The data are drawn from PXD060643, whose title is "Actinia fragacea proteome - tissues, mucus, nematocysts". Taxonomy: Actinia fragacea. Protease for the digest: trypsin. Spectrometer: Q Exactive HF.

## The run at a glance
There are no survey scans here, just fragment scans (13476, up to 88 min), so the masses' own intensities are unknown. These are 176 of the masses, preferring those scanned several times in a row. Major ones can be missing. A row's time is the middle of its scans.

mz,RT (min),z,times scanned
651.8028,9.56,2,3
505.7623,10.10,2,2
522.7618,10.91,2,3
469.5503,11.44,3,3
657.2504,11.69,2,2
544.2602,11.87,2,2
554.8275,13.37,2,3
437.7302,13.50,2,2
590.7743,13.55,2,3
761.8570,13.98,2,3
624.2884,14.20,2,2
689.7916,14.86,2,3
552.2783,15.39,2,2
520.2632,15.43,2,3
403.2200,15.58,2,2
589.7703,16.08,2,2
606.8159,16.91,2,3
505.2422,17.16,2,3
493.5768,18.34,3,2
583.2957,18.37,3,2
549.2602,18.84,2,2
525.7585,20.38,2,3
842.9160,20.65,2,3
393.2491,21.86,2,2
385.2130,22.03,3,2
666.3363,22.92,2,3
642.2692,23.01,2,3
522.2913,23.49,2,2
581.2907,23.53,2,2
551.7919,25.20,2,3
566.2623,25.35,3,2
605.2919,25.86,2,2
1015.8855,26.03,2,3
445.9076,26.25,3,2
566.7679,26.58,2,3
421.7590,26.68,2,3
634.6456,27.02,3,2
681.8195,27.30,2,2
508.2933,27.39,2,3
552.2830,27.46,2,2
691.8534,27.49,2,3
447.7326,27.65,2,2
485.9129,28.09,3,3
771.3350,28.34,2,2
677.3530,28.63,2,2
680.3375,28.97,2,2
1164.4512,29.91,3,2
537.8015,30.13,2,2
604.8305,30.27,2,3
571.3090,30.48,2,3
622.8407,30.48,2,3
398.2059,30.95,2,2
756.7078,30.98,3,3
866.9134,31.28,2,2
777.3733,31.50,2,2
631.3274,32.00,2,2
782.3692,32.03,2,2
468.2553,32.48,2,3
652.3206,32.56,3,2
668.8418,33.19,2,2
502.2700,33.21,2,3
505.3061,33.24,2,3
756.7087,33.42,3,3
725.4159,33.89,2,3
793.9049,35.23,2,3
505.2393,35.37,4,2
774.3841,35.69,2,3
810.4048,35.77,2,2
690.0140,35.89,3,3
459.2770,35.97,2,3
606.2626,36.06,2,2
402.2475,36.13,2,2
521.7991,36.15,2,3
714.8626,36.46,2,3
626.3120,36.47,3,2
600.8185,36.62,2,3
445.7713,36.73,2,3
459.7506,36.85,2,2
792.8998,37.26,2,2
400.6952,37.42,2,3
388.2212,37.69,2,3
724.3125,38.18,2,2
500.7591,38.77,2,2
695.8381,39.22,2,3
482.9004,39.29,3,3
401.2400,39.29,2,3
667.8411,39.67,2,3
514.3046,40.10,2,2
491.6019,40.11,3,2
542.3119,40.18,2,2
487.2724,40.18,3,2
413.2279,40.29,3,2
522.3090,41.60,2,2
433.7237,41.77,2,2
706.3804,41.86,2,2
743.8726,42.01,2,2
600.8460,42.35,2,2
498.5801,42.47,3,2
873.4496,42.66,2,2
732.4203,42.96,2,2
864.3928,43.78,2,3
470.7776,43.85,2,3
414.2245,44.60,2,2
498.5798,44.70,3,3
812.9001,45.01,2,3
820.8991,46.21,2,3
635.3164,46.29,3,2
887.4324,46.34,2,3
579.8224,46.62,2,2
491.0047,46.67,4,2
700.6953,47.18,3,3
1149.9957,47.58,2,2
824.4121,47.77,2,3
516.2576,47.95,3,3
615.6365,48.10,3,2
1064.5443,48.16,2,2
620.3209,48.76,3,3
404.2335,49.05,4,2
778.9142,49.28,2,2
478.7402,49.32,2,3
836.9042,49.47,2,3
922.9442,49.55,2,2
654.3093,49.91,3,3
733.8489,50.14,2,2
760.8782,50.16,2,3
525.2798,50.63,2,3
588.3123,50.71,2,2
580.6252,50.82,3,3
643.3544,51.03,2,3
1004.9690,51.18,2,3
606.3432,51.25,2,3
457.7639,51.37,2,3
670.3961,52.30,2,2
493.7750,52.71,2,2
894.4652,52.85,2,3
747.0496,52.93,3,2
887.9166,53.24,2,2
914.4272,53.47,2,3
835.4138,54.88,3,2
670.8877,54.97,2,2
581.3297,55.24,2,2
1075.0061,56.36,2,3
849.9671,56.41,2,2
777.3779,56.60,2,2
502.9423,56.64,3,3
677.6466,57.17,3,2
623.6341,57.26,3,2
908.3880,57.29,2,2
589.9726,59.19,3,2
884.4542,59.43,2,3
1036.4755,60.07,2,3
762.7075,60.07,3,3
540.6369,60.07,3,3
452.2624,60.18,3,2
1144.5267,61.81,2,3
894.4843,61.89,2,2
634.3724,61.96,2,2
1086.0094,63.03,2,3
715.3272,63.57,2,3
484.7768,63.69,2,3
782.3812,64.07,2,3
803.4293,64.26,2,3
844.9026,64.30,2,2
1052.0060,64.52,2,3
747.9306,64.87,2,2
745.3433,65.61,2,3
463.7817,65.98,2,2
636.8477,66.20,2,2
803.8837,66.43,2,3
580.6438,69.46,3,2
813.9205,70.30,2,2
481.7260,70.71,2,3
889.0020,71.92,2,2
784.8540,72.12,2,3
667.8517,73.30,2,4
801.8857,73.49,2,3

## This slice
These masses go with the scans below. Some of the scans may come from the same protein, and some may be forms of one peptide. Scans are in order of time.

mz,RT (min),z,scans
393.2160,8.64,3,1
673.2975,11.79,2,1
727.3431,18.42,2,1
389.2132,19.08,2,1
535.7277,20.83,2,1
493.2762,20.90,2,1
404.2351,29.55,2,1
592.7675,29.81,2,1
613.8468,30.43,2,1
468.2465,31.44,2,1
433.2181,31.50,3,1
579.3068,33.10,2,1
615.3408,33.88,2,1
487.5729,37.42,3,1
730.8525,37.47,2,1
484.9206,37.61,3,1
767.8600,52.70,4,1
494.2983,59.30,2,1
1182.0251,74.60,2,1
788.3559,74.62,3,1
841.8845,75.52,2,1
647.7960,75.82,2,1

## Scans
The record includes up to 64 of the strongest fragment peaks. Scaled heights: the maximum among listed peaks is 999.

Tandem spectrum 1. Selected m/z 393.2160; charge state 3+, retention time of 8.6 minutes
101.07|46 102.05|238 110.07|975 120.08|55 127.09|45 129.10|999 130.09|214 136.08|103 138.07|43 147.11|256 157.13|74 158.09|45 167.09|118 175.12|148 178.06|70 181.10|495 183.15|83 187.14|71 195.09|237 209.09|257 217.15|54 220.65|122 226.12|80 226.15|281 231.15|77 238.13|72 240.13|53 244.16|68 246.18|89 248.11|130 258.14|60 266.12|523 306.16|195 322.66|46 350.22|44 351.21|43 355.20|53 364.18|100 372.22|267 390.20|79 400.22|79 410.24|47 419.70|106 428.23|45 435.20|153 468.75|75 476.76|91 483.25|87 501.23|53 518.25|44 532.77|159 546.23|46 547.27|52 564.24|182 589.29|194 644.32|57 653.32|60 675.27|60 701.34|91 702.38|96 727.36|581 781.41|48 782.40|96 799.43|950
Suggested sequence: IAGHPLAQNEK (confident, 99%)
Protein: Sorting nexin-3 (LOC116286972, A0A6P8GYY9, Actinia tenebrosa)
Peak annotations:
imm Q: 101.07
imm E: 102.05
imm H: 110.07
y1-H2O: 129.10
y1-NH3: 130.09
y1: 147.11
a2: 157.13
y2-H2O: 258.14
internal AGH: 266.12
y3: 390.20
y7++: 400.22
internal PLAQ: 410.24
y8++: 468.75
y4-NH3: 501.23
y4: 518.25
y10++: 532.77
y5: 589.29
internal PLAQNE: 653.32
y6: 702.38
y7-H2O: 781.41
y7-NH3: 782.40
y7: 799.43

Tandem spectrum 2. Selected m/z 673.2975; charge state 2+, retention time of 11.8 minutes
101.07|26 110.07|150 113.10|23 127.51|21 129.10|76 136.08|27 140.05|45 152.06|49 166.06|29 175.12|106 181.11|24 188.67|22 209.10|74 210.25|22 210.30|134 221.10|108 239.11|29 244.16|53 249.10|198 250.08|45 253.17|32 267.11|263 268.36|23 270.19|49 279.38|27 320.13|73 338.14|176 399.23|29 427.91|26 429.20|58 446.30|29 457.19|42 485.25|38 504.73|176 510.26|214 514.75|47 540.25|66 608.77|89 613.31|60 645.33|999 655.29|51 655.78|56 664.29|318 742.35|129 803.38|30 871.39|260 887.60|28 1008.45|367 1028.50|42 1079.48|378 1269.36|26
Suggested sequence: EHAHEEQYFR (confident, 99%)
Protein: ATP synthase F1 subunit epsilon (LOC116298165, A0A6P8I3I4, Actinia tenebrosa)
Peak annotations:
imm Q: 101.07
imm H: 110.07
imm Y: 136.08
y1: 175.12
internal HA-CO: 181.11
internal HA: 209.10
a2: 239.11
b2-H2O: 249.10
b2: 267.11
b3-H2O: 320.13
b3: 338.14
b4-H2O: 457.19
y3: 485.25
y7++: 504.73
y8++: 540.25
y9++: 608.77
y4: 613.31
precursor-H2O++: 664.29
y5: 742.35
y6: 871.39
y7: 1008.45
y8: 1079.48

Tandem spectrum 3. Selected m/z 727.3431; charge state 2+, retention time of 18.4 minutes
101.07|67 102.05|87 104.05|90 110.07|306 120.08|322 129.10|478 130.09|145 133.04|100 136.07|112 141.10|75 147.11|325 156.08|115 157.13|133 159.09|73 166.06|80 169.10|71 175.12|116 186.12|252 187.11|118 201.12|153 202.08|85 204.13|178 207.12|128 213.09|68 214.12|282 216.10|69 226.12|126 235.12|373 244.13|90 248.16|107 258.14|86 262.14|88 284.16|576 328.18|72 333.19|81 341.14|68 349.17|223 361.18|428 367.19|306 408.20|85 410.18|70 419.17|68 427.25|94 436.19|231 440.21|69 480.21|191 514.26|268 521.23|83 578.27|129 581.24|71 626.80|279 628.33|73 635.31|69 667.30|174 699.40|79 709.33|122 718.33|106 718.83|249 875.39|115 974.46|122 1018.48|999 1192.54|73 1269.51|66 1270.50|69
Suggested sequence: NSPHPQDVVMSDK (confident, 99%)
Protein: Glycine cleavage system P protein (LOC116297113, A0A6P8I0T1, Actinia tenebrosa)
Peak annotations:
imm Q: 101.07
imm M: 104.05
imm H: 110.07
y1-H2O: 129.10
y1-NH3: 130.09
y1: 147.11
b2: 202.08
y2-H2O: 244.13
y2: 262.14
internal PQD: 341.14
y3: 349.17
a4: 408.20
b4-NH3: 419.17
b4: 436.19
internal PQDV: 440.21
y4: 480.21
y10++: 578.27
y11++: 626.80
precursor-H2O++: 718.33
precursor-NH3++: 718.83
b8: 875.39
b9: 974.46
y9: 1018.48
b11: 1192.54

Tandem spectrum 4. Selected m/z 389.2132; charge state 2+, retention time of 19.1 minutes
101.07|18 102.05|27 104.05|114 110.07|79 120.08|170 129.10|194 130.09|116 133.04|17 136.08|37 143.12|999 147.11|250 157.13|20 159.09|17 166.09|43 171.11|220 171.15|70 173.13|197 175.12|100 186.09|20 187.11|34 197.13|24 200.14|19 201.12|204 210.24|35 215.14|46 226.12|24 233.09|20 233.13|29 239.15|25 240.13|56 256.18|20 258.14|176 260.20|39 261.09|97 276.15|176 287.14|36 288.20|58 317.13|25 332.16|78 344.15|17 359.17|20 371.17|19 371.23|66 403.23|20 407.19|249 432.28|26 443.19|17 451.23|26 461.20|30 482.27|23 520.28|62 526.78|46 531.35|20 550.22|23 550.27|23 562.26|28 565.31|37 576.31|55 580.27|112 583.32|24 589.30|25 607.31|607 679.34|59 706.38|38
Suggested sequence: VSALMEK (likely, 70%); anything else (unlikely, 30%)
Protein: Charged multivesicular body protein 1b-like isoform X1 (LOC116308066, A0A6P8J3Q8, Actinia tenebrosa), if the peptide is right
Peak annotations:
imm E: 102.05
imm M: 104.05
y1-H2O: 129.10
y1-NH3: 130.09
y1: 147.11
b2: 187.11
b3-H2O: 240.13
b3: 258.14
y2: 276.15
b4: 371.23
y3: 407.19
y4: 520.28

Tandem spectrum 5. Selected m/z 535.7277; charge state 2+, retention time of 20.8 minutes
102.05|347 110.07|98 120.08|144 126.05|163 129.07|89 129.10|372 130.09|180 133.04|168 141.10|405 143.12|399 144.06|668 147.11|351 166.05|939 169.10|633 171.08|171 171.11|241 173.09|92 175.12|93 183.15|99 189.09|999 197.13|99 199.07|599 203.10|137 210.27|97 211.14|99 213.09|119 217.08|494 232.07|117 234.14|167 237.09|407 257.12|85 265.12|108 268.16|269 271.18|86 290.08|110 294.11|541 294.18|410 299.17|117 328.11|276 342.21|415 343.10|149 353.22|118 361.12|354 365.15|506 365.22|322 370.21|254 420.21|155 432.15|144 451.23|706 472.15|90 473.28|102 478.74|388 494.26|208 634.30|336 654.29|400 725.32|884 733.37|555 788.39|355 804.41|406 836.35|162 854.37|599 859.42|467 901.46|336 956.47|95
Suggested sequence: DTEAC[Carbamidomethyl]EAFK (confident, 99%)
Protein: Guanylate cyclase (LOC116296150, A0A6P8HXB2, Actinia tenebrosa)
Peak annotations:
imm E: 102.05
imm F: 120.08
y1-H2O: 129.10
y1-NH3: 130.09
imm C(cam): 133.04
y1: 147.11
a2: 189.09
b2-H2O: 199.07
b2: 217.08
y2: 294.18
b3-H2O: 328.11
internal EAC[Carbamidomethyl]-H2O: 343.10
internal EAC[Carbamidomethyl]: 361.12
y3: 365.22
internal AC[Carbamidomethyl]EA: 432.15
y4: 494.26
y5: 654.29
y6: 725.32
y7-H2O: 836.35
y7: 854.37

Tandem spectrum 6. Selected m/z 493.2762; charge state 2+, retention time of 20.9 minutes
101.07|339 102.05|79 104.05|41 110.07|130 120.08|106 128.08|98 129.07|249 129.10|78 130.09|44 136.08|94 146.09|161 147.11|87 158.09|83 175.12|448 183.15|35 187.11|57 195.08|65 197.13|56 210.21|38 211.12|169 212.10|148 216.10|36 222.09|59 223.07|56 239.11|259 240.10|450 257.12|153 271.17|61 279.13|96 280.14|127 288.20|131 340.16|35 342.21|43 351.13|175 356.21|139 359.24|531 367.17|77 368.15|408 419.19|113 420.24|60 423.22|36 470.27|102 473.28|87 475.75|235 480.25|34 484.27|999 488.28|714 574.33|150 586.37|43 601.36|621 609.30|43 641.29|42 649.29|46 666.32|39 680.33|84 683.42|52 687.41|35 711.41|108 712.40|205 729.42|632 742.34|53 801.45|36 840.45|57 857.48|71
Suggested sequence: QQQLEALR (confident, 99%)
Protein: ATP synthase F1 subunit epsilon (LOC116298165, A0A6P8I3I4, Actinia tenebrosa)
Peak annotations:
a1: 101.07
imm E: 102.05
y1-NH3: 158.09
y1: 175.12
b2-H2O: 239.11
b2-NH3: 240.10
b2: 257.12
y2-NH3: 271.17
y2: 288.20
y3-NH3: 342.21
y6-H2O++: 356.21
y3: 359.24
b3-H2O: 367.17
b3-NH3: 368.15
y7-H2O++: 420.24
y4-H2O: 470.27
b4-H2O: 480.25
precursor-H2O++: 484.27
y4: 488.28
y5: 601.36
b5-H2O: 609.30
b6-H2O: 680.33
y6-H2O: 711.41
y6-NH3: 712.40
y6: 729.42
y7-NH3: 840.45
y7: 857.48

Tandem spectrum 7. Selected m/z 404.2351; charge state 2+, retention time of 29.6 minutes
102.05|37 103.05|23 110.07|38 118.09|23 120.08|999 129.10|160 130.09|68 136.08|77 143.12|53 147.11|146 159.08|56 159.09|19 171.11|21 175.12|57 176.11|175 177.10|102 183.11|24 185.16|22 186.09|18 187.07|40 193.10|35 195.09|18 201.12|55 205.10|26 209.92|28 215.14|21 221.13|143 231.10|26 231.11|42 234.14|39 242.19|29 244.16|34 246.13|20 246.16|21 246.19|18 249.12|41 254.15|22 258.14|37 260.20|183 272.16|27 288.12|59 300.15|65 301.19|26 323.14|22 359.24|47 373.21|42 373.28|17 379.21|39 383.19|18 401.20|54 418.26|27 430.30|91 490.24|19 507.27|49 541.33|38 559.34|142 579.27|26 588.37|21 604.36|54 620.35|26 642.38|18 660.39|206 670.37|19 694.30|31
Suggested sequence: unassigned

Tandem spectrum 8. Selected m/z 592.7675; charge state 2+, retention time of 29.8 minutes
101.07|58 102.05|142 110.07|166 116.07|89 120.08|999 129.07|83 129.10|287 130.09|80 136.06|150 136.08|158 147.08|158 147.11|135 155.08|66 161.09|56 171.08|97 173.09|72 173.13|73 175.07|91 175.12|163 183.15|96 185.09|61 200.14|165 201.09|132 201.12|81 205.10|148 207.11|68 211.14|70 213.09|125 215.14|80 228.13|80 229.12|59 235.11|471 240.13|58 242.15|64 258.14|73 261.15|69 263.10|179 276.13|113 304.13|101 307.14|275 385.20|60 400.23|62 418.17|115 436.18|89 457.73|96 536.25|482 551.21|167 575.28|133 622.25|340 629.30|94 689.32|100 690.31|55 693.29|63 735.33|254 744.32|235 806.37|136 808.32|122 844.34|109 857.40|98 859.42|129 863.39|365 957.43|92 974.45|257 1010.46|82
Suggested sequence: SSFGALADEC[Carbamidomethyl]K (confident, 99%)
Protein: Prosaposin-like (LOC116298099, A0A6P8I3B0, Actinia tenebrosa)
Peak annotations:
imm E: 102.05
imm F: 120.08
y1-H2O: 129.10
y1-NH3: 130.09
a2: 147.08
y1: 147.11
b2: 175.07
internal GAL: 242.15
internal FGA: 276.13
b3-H2O: 304.13
y2: 307.14
y3-H2O: 418.17
y3: 436.18
y4: 551.21
y5: 622.25
y6: 735.33
y7: 806.37
y8: 863.39
y9: 1010.46

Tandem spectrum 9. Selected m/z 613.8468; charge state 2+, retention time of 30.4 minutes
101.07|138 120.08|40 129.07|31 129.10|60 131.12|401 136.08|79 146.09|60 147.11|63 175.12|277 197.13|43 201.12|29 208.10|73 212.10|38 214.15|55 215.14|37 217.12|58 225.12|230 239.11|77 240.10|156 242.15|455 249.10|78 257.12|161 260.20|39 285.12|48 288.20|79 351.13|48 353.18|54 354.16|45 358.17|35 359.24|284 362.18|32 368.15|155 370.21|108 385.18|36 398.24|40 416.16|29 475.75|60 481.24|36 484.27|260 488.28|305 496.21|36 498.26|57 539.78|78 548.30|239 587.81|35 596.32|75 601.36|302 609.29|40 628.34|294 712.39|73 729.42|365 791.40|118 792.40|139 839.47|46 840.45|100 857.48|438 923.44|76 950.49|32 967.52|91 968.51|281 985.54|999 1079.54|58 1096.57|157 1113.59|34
Compared with scan 6, this peptide measures about 241.14 Da heavier. Recurring here: that scan's y1, y2, y3, y4, y5, y6 and y7. Shifted by that mass: scan 6's b2 to 498.26 (b4 here).
Suggested sequence: LQQQQLEALR (confident, 99%)
Protein: ATP synthase F1 subunit epsilon (LOC116298165, A0A6P8I3I4, Actinia tenebrosa)
Peak annotations:
imm Q: 101.07
y1: 175.12
a2: 214.15
b2-NH3: 225.12
b2: 242.15
internal QQ: 257.12
y2: 288.20
b3-NH3: 353.18
y3: 359.24
b3: 370.21
internal QQQ: 385.18
b4-NH3: 481.24
y8-H2O++: 484.27
y4: 488.28
b4: 498.26
y9-H2O++: 548.30
y5: 601.36
b5-NH3: 609.29
y6-NH3: 712.39
y6: 729.42
y7-H2O: 839.47
y7-NH3: 840.45
y7: 857.48
y8-H2O: 967.52
y8-NH3: 968.51
y8: 985.54
y9-NH3: 1096.57
y9: 1113.59

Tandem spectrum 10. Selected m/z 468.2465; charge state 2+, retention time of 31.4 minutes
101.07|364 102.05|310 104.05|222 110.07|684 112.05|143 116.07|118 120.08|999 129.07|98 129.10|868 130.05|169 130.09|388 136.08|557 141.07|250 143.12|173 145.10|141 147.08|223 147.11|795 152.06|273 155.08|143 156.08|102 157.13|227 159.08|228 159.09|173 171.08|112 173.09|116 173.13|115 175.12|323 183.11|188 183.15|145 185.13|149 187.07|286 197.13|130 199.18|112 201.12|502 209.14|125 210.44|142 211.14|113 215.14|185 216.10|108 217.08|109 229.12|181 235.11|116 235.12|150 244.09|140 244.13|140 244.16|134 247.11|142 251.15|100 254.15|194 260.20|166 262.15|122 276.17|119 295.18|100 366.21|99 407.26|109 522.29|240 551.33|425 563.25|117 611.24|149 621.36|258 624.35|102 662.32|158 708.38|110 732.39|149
Suggested sequence: ADQVDFIK (confident, 99%)
Protein: Uncharacterized protein LOC116306318 (LOC116306318, A0A6P8IYG6, Actinia tenebrosa)
Peak annotations:
imm Q: 101.07
imm F: 120.08
y1-H2O: 129.10
y1-NH3: 130.09
y1: 147.11
a2: 159.08
b2: 187.07
y2: 260.20
y6-H2O++: 366.21
y3: 407.26
y4: 522.29
y5: 621.36
y6-NH3: 732.39

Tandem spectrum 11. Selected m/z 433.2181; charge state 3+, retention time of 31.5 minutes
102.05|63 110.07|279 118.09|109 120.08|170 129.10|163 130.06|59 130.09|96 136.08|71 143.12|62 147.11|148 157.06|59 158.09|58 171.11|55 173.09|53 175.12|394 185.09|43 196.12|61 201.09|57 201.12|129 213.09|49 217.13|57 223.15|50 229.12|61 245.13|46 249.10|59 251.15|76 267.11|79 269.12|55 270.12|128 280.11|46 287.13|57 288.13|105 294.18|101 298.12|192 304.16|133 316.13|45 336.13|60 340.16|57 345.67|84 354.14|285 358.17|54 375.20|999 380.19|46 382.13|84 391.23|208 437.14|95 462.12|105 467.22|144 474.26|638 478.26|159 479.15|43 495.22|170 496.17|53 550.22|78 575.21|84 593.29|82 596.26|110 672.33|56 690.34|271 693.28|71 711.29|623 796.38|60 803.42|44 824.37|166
Suggested sequence: TDHLEDIVAER (confident, 99%)
Protein: Guanylate cyclase (LOC116296150, A0A6P8HXB2, Actinia tenebrosa)
Peak annotations:
imm E: 102.05
imm H: 110.07
internal VA-CO: 143.12
y1-NH3: 158.09
internal VA: 171.11
internal AE-CO: 173.09
y1: 175.12
internal AE: 201.09
internal DI-CO: 201.12
internal HL-CO: 223.15
internal DI: 229.12
internal HL: 251.15
y2-NH3: 287.13
y5++: 294.18
y2: 304.16
b3-H2O: 336.13
b3: 354.14
y3-NH3: 358.17
y3: 375.20
internal HLE: 380.19
b4: 467.22
y4: 474.26
internal DHLE: 495.22
b5: 596.26
b6-H2O: 693.28
b6: 711.29
a7: 796.38
b7: 824.37

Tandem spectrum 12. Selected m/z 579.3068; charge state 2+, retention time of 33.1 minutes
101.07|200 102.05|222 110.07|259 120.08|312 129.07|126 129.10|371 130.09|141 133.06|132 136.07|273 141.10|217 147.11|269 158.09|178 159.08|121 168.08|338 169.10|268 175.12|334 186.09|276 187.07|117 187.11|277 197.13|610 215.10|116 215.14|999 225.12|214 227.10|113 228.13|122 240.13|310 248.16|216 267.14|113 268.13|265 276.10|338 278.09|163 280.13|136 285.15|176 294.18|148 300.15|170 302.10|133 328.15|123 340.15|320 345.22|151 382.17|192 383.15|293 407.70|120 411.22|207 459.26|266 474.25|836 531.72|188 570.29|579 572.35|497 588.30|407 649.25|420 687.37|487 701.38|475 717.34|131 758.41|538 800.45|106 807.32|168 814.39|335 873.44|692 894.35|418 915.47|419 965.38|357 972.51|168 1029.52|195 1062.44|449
Suggested sequence: EIDVINPETK (confident, 99%)
Protein: Sorting nexin-3 (LOC116286972, A0A6P8GYY9, Actinia tenebrosa)
Peak annotations:
a1: 102.05
y1-H2O: 129.10
y1-NH3: 130.09
y1: 147.11
a2: 215.14
b2-H2O: 225.12
y2: 248.16
internal PET: 328.15
b3-H2O: 340.15
y4: 474.25
y5: 588.30
y6: 701.38
y7: 800.45
y8: 915.47

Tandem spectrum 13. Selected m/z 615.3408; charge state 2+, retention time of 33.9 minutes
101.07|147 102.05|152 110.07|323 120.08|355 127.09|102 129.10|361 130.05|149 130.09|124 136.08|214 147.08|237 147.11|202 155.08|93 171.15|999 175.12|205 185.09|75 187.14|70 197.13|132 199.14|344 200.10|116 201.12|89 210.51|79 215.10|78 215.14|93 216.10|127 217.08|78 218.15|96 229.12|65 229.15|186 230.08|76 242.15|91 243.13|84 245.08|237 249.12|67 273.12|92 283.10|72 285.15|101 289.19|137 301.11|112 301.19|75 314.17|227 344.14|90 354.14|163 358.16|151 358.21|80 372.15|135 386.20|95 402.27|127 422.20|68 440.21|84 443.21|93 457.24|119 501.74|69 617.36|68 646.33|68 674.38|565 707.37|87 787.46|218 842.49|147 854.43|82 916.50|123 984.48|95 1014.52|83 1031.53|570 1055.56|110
Suggested sequence: VVDELGSQLAAK (confident, 99%)
Protein: Uncharacterized protein LOC116306318 (LOC116306318, A0A6P8IYG6, Actinia tenebrosa)
Peak annotations:
imm Q: 101.07
imm E: 102.05
y1-H2O: 129.10
y1-NH3: 130.09
y1: 147.11
a2: 171.15
b2: 199.14
y2-NH3: 201.12
internal VD: 215.10
internal EL-CO: 215.14
internal SQ: 216.10
internal DE-CO: 217.08
y2: 218.15
internal QL: 242.15
internal EL: 243.13
internal DE: 245.08
internal GSQ: 273.12
y3: 289.19
b3: 314.17
internal VDE: 344.14
internal DEL: 358.16
internal LGSQ: 386.20
y4: 402.27
b4: 443.21
y6: 617.36
y7: 674.38
y8: 787.46
y9: 916.50
y10: 1031.53
Further peaks fit a co-eluting peptide: M[Oxidation]TEFFTTGPGK, charge 2, m/z 616.29; its peaks: y3 301.19, y4 358.21, y7 707.37, y8 854.43

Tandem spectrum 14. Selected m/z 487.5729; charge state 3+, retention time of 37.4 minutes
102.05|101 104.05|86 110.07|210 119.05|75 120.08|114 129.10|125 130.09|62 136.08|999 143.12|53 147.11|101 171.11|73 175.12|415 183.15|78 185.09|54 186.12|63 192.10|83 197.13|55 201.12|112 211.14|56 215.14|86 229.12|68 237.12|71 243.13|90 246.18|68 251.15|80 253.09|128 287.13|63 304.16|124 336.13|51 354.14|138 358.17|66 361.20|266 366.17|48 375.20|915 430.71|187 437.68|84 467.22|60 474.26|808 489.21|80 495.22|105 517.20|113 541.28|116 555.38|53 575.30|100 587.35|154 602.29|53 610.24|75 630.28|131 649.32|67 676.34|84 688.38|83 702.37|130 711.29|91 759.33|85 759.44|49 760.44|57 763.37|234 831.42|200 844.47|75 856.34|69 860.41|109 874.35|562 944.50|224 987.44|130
Relative to scan 11, the neutral mass is about 163.06 Da heavier. Recurring here: that scan's y1, y2, y3 and y4. Shifted by that mass: that scan's b3 to 517.20 (b4 here), b4 to 630.28 (b5 here), b5 to 759.33 (b6 here), b6 to 874.35 (b7 here), b7 to 987.44 (b8 here).
Suggested sequence: YTDHLEDIVAER (confident, 99%)
Protein: Guanylate cyclase (LOC116296150, A0A6P8HXB2, Actinia tenebrosa)
Peak annotations:
imm E: 102.05
imm H: 110.07
imm Y: 136.08
internal VA-CO: 143.12
internal VA: 171.11
y1: 175.12
internal DI-CO: 201.12
internal LE-CO: 215.14
internal DI: 229.12
a2: 237.12
internal LE: 243.13
internal HL: 251.15
internal DH: 253.09
y2-NH3: 287.13
y2: 304.16
internal TDH-H2O: 336.13
internal TDH: 354.14
y3-NH3: 358.17
internal DHL: 366.17
y3: 375.20
b7++: 437.68
internal TDHL: 467.22
y4: 474.26
a4: 489.21
internal DHLE: 495.22
b4: 517.20
y9++: 541.28
y5: 587.35
a5: 602.29
b5: 630.28
y11++: 649.32
y6: 702.37
b6: 759.33
y7: 831.42
b7-H2O: 856.34
b7: 874.35
y8: 944.50
b8: 987.44

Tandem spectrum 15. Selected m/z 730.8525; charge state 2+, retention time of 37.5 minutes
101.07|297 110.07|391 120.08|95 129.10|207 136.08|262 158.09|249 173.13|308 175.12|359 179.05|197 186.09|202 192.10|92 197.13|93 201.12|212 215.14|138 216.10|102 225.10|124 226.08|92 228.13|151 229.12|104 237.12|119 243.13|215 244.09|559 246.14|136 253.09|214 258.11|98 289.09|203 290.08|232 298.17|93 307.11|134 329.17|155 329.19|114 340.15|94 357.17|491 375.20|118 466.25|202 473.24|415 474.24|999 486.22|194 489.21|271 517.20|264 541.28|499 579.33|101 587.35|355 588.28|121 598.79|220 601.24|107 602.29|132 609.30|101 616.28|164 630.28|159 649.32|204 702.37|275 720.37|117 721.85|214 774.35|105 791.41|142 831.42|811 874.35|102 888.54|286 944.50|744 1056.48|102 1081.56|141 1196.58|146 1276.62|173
Same neutral mass as scan 14, in a different charge state and at about the same time. Recurring here: scan 14's y1, y3, y5, y6, y7, y8, y9++ and y11++.
Suggested sequence: YTDHLEDIVAER (confident, 99%)
Protein: Guanylate cyclase (LOC116296150, A0A6P8HXB2, Actinia tenebrosa)
Peak annotations:
imm H: 110.07
imm Y: 136.08
y1-NH3: 158.09
y1: 175.12
a2: 237.12
y3: 375.20
a4: 489.21
b4: 517.20
y9++: 541.28
y5: 587.35
y10++: 598.79
a5: 602.29
b5: 630.28
y11++: 649.32
y6: 702.37
precursor-H2O++: 721.85
y7: 831.42
b7: 874.35
y8: 944.50
y9: 1081.56
y10: 1196.58
Further peaks fit a co-eluting peptide: SLQASATAQTDTGAPVIIHPGR, charge 3, m/z 731.05; its peaks: b2 201.12, y3 329.19, y4 466.25, y5 579.33, y8 888.54

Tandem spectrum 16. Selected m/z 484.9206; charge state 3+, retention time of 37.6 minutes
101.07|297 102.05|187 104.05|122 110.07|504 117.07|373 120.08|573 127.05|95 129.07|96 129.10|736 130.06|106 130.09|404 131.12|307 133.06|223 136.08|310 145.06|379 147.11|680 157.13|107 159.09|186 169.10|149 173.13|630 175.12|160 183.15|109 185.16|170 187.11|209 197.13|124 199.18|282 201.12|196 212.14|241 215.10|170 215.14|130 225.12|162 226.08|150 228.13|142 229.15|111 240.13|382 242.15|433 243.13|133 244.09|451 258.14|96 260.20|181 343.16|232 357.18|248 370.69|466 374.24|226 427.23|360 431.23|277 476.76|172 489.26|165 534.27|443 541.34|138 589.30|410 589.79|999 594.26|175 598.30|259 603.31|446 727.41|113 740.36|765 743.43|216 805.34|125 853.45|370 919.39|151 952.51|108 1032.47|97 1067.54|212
Suggested sequence: GSLQDVLHNDNLK (confident, 99%)
Protein: Guanylate cyclase (LOC116296150, A0A6P8HXB2, Actinia tenebrosa)
Peak annotations:
imm Q: 101.07
imm H: 110.07
a2: 117.07
b2-H2O: 127.05
y1-H2O: 129.10
y1-NH3: 130.09
b2: 145.06
y1: 147.11
internal SL-CO: 173.13
internal DV-CO: 187.11
internal SL: 201.12
internal DV: 215.10
internal NL: 228.13
b3-H2O: 240.13
internal LQ: 242.15
internal QD: 244.09
b3: 258.14
y2: 260.20
internal QDV: 343.16
internal LQD: 357.18
y6++: 370.69
y3: 374.24
y7++: 427.23
y8++: 476.76
y4: 489.26
y9++: 534.27
y10-H2O++: 589.30
y10-NH3++: 589.79
y10++: 598.30
y5: 603.31
y6: 740.36
y7: 853.45
y8: 952.51
y9: 1067.54

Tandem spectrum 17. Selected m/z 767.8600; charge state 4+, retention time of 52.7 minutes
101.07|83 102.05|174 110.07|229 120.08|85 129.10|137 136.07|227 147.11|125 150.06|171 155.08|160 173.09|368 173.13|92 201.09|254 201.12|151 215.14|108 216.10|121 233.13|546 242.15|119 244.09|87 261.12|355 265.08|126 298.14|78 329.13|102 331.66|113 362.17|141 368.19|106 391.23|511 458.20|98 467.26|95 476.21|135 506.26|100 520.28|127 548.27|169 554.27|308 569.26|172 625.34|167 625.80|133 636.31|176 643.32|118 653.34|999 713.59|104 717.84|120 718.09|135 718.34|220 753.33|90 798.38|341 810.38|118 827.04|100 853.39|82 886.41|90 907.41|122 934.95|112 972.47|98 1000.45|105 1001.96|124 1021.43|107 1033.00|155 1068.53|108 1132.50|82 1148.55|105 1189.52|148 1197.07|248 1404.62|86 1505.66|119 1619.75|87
Suggested sequence: AEPYTNPC[Carbamidomethyl]APVHIITGSAGC[Carbamidomethyl]SEIHDPFK (confident, 99%)
Protein: Purple acid phosphatase (LOC116294917, A0A6P8HSQ0, Actinia tenebrosa)
Peak annotations:
imm E: 102.05
imm H: 110.07
imm F: 120.08
y1-H2O: 129.10
imm Y: 136.07
y1: 147.11
a2: 173.09
b2: 201.09
internal GSA: 216.10
b3: 298.14
internal PC[Carbamidomethyl]A: 329.13
internal PYT: 362.17
y3: 391.23
internal PYTN: 476.21
y4: 506.26
y5: 643.32
y26++++: 717.84
y26++++ M+1: 718.09
y26++++ M+2: 718.34
y14++: 753.33
y22+++: 798.38
y17++: 934.95
y8: 972.47
y19++: 1033.00
y20++: 1068.53
y9: 1132.50
y21++: 1148.55
y10: 1189.52
y22++: 1197.07
y13: 1404.62
y14: 1505.66

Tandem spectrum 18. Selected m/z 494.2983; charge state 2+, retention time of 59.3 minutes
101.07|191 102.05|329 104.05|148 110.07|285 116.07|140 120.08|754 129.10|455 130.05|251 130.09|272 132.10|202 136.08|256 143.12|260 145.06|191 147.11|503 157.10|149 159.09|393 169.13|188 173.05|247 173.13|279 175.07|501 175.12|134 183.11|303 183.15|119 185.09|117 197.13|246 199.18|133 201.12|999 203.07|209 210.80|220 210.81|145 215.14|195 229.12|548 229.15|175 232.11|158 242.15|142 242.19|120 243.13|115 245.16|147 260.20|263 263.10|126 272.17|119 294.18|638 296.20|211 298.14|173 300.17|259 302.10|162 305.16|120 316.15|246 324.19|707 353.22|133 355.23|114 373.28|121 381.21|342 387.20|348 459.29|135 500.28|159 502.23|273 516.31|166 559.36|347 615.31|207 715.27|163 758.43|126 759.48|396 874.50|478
Suggested sequence: IDSIWLIK (confident, 99%)
Protein: Purple acid phosphatase (LOC116294917, A0A6P8HSQ0, Actinia tenebrosa)
Peak annotations:
y1-H2O: 129.10
y1-NH3: 130.09
y1: 147.11
imm W: 159.09
a2: 201.12
b2: 229.12
y2-H2O: 242.19
y2: 260.20
b3-H2O: 298.14
b3: 316.15
y3: 373.28
internal SIW: 387.20
internal SIWL: 500.28
internal DSIW: 502.23
y4: 559.36
b5: 615.31
y6: 759.48
y7: 874.50

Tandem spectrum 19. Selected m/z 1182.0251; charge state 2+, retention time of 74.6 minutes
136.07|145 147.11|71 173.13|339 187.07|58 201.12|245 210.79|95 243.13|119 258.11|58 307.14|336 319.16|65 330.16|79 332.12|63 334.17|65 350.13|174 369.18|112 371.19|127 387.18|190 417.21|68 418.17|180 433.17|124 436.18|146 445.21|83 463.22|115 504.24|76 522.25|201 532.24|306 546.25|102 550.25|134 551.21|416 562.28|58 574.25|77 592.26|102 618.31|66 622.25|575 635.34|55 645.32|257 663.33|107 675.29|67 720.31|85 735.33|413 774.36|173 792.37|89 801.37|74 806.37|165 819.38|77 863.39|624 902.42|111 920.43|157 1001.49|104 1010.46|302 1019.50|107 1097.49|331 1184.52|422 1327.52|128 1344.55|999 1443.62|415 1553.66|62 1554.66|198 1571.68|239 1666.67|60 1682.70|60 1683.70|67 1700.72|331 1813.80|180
Compared with scan 8, the neutral mass is about 1178.52 Da heavier. Recurring here: scan 8's y2, y3, y4, y5, y6, y7, y8 and y9.
Suggested sequence: TVEGYLEQVC[Carbamidomethyl]SSFGALADEC[Carbamidomethyl]K (confident, 99%)
Protein: Prosaposin-like (LOC116298099, A0A6P8I3B0, Actinia tenebrosa)
Peak annotations:
imm Y: 136.07
y1: 147.11
a2: 173.13
internal EG: 187.07
b2: 201.12
internal LE: 243.13
internal EQ: 258.11
y2: 307.14
b3: 330.16
internal EGY-H2O: 332.12
internal GYL: 334.17
internal EGY: 350.13
b4-H2O: 369.18
internal LEQ: 371.19
b4: 387.18
y3-H2O: 418.17
y3: 436.18
internal EGYL: 463.22
a5: 522.25
b5-H2O: 532.24
b5: 550.25
y4: 551.21
y5: 622.25
a6: 635.34
b6-H2O: 645.32
b6: 663.33
y6: 735.33
b7-H2O: 774.36
b7: 792.37
y7: 806.37
y8: 863.39
b8-H2O: 902.42
b8: 920.43
b9-H2O: 1001.49
y9: 1010.46
b9: 1019.50
y10: 1097.49
y11: 1184.52
y12-NH3: 1327.52
y12: 1344.55
y13: 1443.62
y14-H2O: 1553.66
y14-NH3: 1554.66
y14: 1571.68
y15-H2O: 1682.70
y15-NH3: 1683.70
y15: 1700.72
y16: 1813.80

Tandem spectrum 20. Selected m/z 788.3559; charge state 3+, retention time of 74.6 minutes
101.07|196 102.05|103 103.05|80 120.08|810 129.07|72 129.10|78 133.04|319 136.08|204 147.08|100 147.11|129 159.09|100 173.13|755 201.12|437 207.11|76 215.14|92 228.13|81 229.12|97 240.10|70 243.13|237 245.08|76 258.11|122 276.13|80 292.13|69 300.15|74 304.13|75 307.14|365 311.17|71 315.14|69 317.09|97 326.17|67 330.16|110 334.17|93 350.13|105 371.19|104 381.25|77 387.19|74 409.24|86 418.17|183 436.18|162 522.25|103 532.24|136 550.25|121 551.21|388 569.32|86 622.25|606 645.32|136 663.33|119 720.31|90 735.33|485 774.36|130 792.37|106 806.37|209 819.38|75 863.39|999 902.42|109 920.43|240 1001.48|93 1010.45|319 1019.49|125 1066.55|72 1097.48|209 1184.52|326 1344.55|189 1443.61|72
Same neutral mass as scan 19, in a different charge state and at about the same time. Recurring here: that scan's y6, y7, y8, y9, y10, y11, y12 and y13.
Suggested sequence: TVEGYLEQVC[Carbamidomethyl]SSFGALADEC[Carbamidomethyl]K (confident, 99%)
Protein: Prosaposin-like (LOC116298099, A0A6P8I3B0, Actinia tenebrosa)
Peak annotations:
imm Q: 101.07
imm E: 102.05
imm F: 120.08
internal GA: 129.07
y1-H2O: 129.10
imm C(cam): 133.04
imm Y: 136.08
y1: 147.11
a2: 173.13
b2: 201.12
internal LE-CO: 215.14
internal QV: 228.13
internal VE: 229.12
internal EQ-H2O: 240.10
internal LE: 243.13
internal DE: 245.08
internal EQ: 258.11
internal FGA: 276.13
internal SFG: 292.13
internal LAD: 300.15
y2: 307.14
b3: 330.16
internal GYL: 334.17
internal EGY: 350.13
internal LEQ: 371.19
b4: 387.19
y3-H2O: 418.17
y3: 436.18
a5: 522.25
b5-H2O: 532.24
b5: 550.25
y4: 551.21
y5: 622.25
b6-H2O: 645.32
b6: 663.33
y6: 735.33
b7-H2O: 774.36
b7: 792.37
y7: 806.37
y8: 863.39
b8-H2O: 902.42
b8: 920.43
b9-H2O: 1001.48
y9: 1010.45
b9: 1019.49
y10: 1097.48
y11: 1184.52
y12: 1344.55
y13: 1443.61

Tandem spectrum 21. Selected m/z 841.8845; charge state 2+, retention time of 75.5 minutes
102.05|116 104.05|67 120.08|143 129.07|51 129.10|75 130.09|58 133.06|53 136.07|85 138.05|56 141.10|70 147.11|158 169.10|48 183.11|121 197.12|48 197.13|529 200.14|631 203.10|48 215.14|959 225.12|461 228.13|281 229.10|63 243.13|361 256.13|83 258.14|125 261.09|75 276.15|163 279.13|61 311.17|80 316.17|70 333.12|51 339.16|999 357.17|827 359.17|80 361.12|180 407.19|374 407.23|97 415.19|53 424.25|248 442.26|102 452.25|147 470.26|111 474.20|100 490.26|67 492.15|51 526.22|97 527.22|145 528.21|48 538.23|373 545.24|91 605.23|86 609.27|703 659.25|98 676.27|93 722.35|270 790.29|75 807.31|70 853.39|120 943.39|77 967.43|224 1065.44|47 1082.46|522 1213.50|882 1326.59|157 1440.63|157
Suggested sequence: EINIMDNMIAMMEK (confident, 99%)
Protein: Guanylate cyclase (LOC116296150, A0A6P8HXB2, Actinia tenebrosa)
Peak annotations:
a1: 102.05
imm M: 104.05
y1-H2O: 129.10
y1-NH3: 130.09
y1: 147.11
internal IN-CO: 200.14
a2: 215.14
b2-H2O: 225.12
internal IN: 228.13
b2: 243.13
y2-H2O: 258.14
internal ME: 261.09
y2: 276.15
internal MIA: 316.17
b3-H2O: 339.16
b3: 357.17
internal NIM: 359.17
internal MDN: 361.12
y3: 407.19
a4: 442.26
b4-H2O: 452.25
b4: 470.26
internal NIMD: 474.20
internal MDNM: 492.15
y4: 538.23
y5: 609.27
y6: 722.35
y7: 853.39
b8-H2O: 943.39
y8: 967.43
y9-NH3: 1065.44
y9: 1082.46
y10: 1213.50
y11: 1326.59
y12: 1440.63

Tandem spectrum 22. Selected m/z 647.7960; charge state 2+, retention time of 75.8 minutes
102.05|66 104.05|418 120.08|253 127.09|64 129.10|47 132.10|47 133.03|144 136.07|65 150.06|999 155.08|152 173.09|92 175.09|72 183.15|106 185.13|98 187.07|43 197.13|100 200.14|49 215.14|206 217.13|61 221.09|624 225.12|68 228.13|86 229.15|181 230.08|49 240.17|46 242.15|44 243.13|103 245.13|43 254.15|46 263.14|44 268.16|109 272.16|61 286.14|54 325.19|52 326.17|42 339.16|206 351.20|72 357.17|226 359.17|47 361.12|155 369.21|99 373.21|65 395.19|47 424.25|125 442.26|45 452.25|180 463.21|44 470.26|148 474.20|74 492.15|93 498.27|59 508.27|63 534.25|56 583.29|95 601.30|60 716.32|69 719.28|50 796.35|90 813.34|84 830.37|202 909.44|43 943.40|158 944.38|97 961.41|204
Compared with scan 21, this peptide measures about 388.18 Da lighter. The peaks in common include that scan's b2, b3 and b4. Shifted by that mass: that scan's y4 to 150.06 (y1 here), y5 to 221.09 (y2 here).
Suggested sequence: EINIMDNMIAM (confident, 99%)
Protein: Guanylate cyclase (LOC116296150, A0A6P8HXB2, Actinia tenebrosa)
Peak annotations:
a1: 102.05
imm M: 104.05
y1: 150.06
internal IA: 185.13
internal IN-CO: 200.14
a2: 215.14
internal IM-CO: 217.13
y2: 221.09
b2-H2O: 225.12
internal IN: 228.13
internal DN: 230.08
b2: 243.13
internal IM: 245.13
b3-H2O: 339.16
b3: 357.17
internal NIM: 359.17
internal MDN: 361.12
a4: 442.26
b4-H2O: 452.25
b4: 470.26
internal NIMD: 474.20
internal MDNM: 492.15
b5-H2O: 583.29
b5: 601.30
b6: 716.32
b7-NH3: 813.34
b7: 830.37
b8-H2O: 943.40
b8-NH3: 944.38
b8: 961.41

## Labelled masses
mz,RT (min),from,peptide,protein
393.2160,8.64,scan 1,IAGHPLAQNEK,Sorting nexin-3 (A0A6P8GYY9)
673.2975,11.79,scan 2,EHAHEEQYFR,ATP synthase F1 subunit epsilon (A0A6P8I3I4)
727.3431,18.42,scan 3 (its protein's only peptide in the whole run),NSPHPQDVVMSDK,Glycine cleavage system P protein (A0A6P8I0T1) (rests on one peptide)
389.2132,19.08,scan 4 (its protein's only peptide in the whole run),VSALMEK (uncertain),"Charged multivesicular body protein 1b-like isoform X1 (A0A6P8J3Q8), if the peptide is right (rests on one peptide)"
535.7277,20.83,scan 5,DTEAC[Carbamidomethyl]EAFK,Guanylate cyclase (A0A6P8HXB2)
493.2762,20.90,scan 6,QQQLEALR,ATP synthase F1 subunit epsilon (A0A6P8I3I4)
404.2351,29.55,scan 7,unknown,-
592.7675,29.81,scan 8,SSFGALADEC[Carbamidomethyl]K,Prosaposin-like (A0A6P8I3B0)
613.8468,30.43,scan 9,LQQQQLEALR,ATP synthase F1 subunit epsilon (A0A6P8I3I4)
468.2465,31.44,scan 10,ADQVDFIK,Uncharacterized protein LOC116306318 (A0A6P8IYG6)
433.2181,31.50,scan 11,TDHLEDIVAER,Guanylate cyclase (A0A6P8HXB2)
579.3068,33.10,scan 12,EIDVINPETK,Sorting nexin-3 (A0A6P8GYY9)
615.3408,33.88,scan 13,VVDELGSQLAAK,Uncharacterized protein LOC116306318 (A0A6P8IYG6)
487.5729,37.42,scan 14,YTDHLEDIVAER,Guanylate cyclase (A0A6P8HXB2)
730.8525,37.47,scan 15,YTDHLEDIVAER,Guanylate cyclase (A0A6P8HXB2)
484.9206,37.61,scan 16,GSLQDVLHNDNLK,Guanylate cyclase (A0A6P8HXB2)
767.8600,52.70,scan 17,AEPYTNPC[Carbamidomethyl]APVHIITGSAGC[Carbamidomethyl]SEIHDPFK,Purple acid phosphatase (A0A6P8HSQ0)
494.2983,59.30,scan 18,IDSIWLIK,Purple acid phosphatase (A0A6P8HSQ0)
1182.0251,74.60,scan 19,TVEGYLEQVC[Carbamidomethyl]SSFGALADEC[Carbamidomethyl]K,Prosaposin-like (A0A6P8I3B0)
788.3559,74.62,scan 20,TVEGYLEQVC[Carbamidomethyl]SSFGALADEC[Carbamidomethyl]K,Prosaposin-like (A0A6P8I3B0)
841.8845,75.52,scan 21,EINIMDNMIAMMEK,Guanylate cyclase (A0A6P8HXB2)
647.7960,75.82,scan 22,EINIMDNMIAM,Guanylate cyclase (A0A6P8HXB2)

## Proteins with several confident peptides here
- Scans 1 and 12: 2 peptides of Sorting nexin-3 (LOC116286972, A0A6P8GYY9, Actinia tenebrosa). These scans cover residues 35-44 and 134-144 of its 167 residues.
- Scans 2, 6 and 9: 3 peptides of ATP synthase F1 subunit epsilon (LOC116298165, A0A6P8I3I4, Actinia tenebrosa). These scans cover residues 61-70 and 72-81 of its 129 residues.
- Scans 5, 11, 14, 15, 16, 21 and 22: 6 peptides of Guanylate cyclase (LOC116296150, A0A6P8HXB2, Actinia tenebrosa). These scans cover residues 289-297, 607-619 and 800-825 of its 1067 residues.
- Scans 8, 19 and 20: 2 peptides of Prosaposin-like (LOC116298099, A0A6P8I3B0, Actinia tenebrosa). These scans cover residues 85-105 of its 398 residues.
- Scans 10 and 13: 2 peptides of Uncharacterized protein LOC116306318 (LOC116306318, A0A6P8IYG6, Actinia tenebrosa). These scans cover residues 295-306 and 637-644 of its 704 residues.
- Scans 17 and 18: 2 peptides of Purple acid phosphatase (LOC116294917, A0A6P8HSQ0, Actinia tenebrosa). These scans cover residues 365-392 and 432-439 of its 445 residues.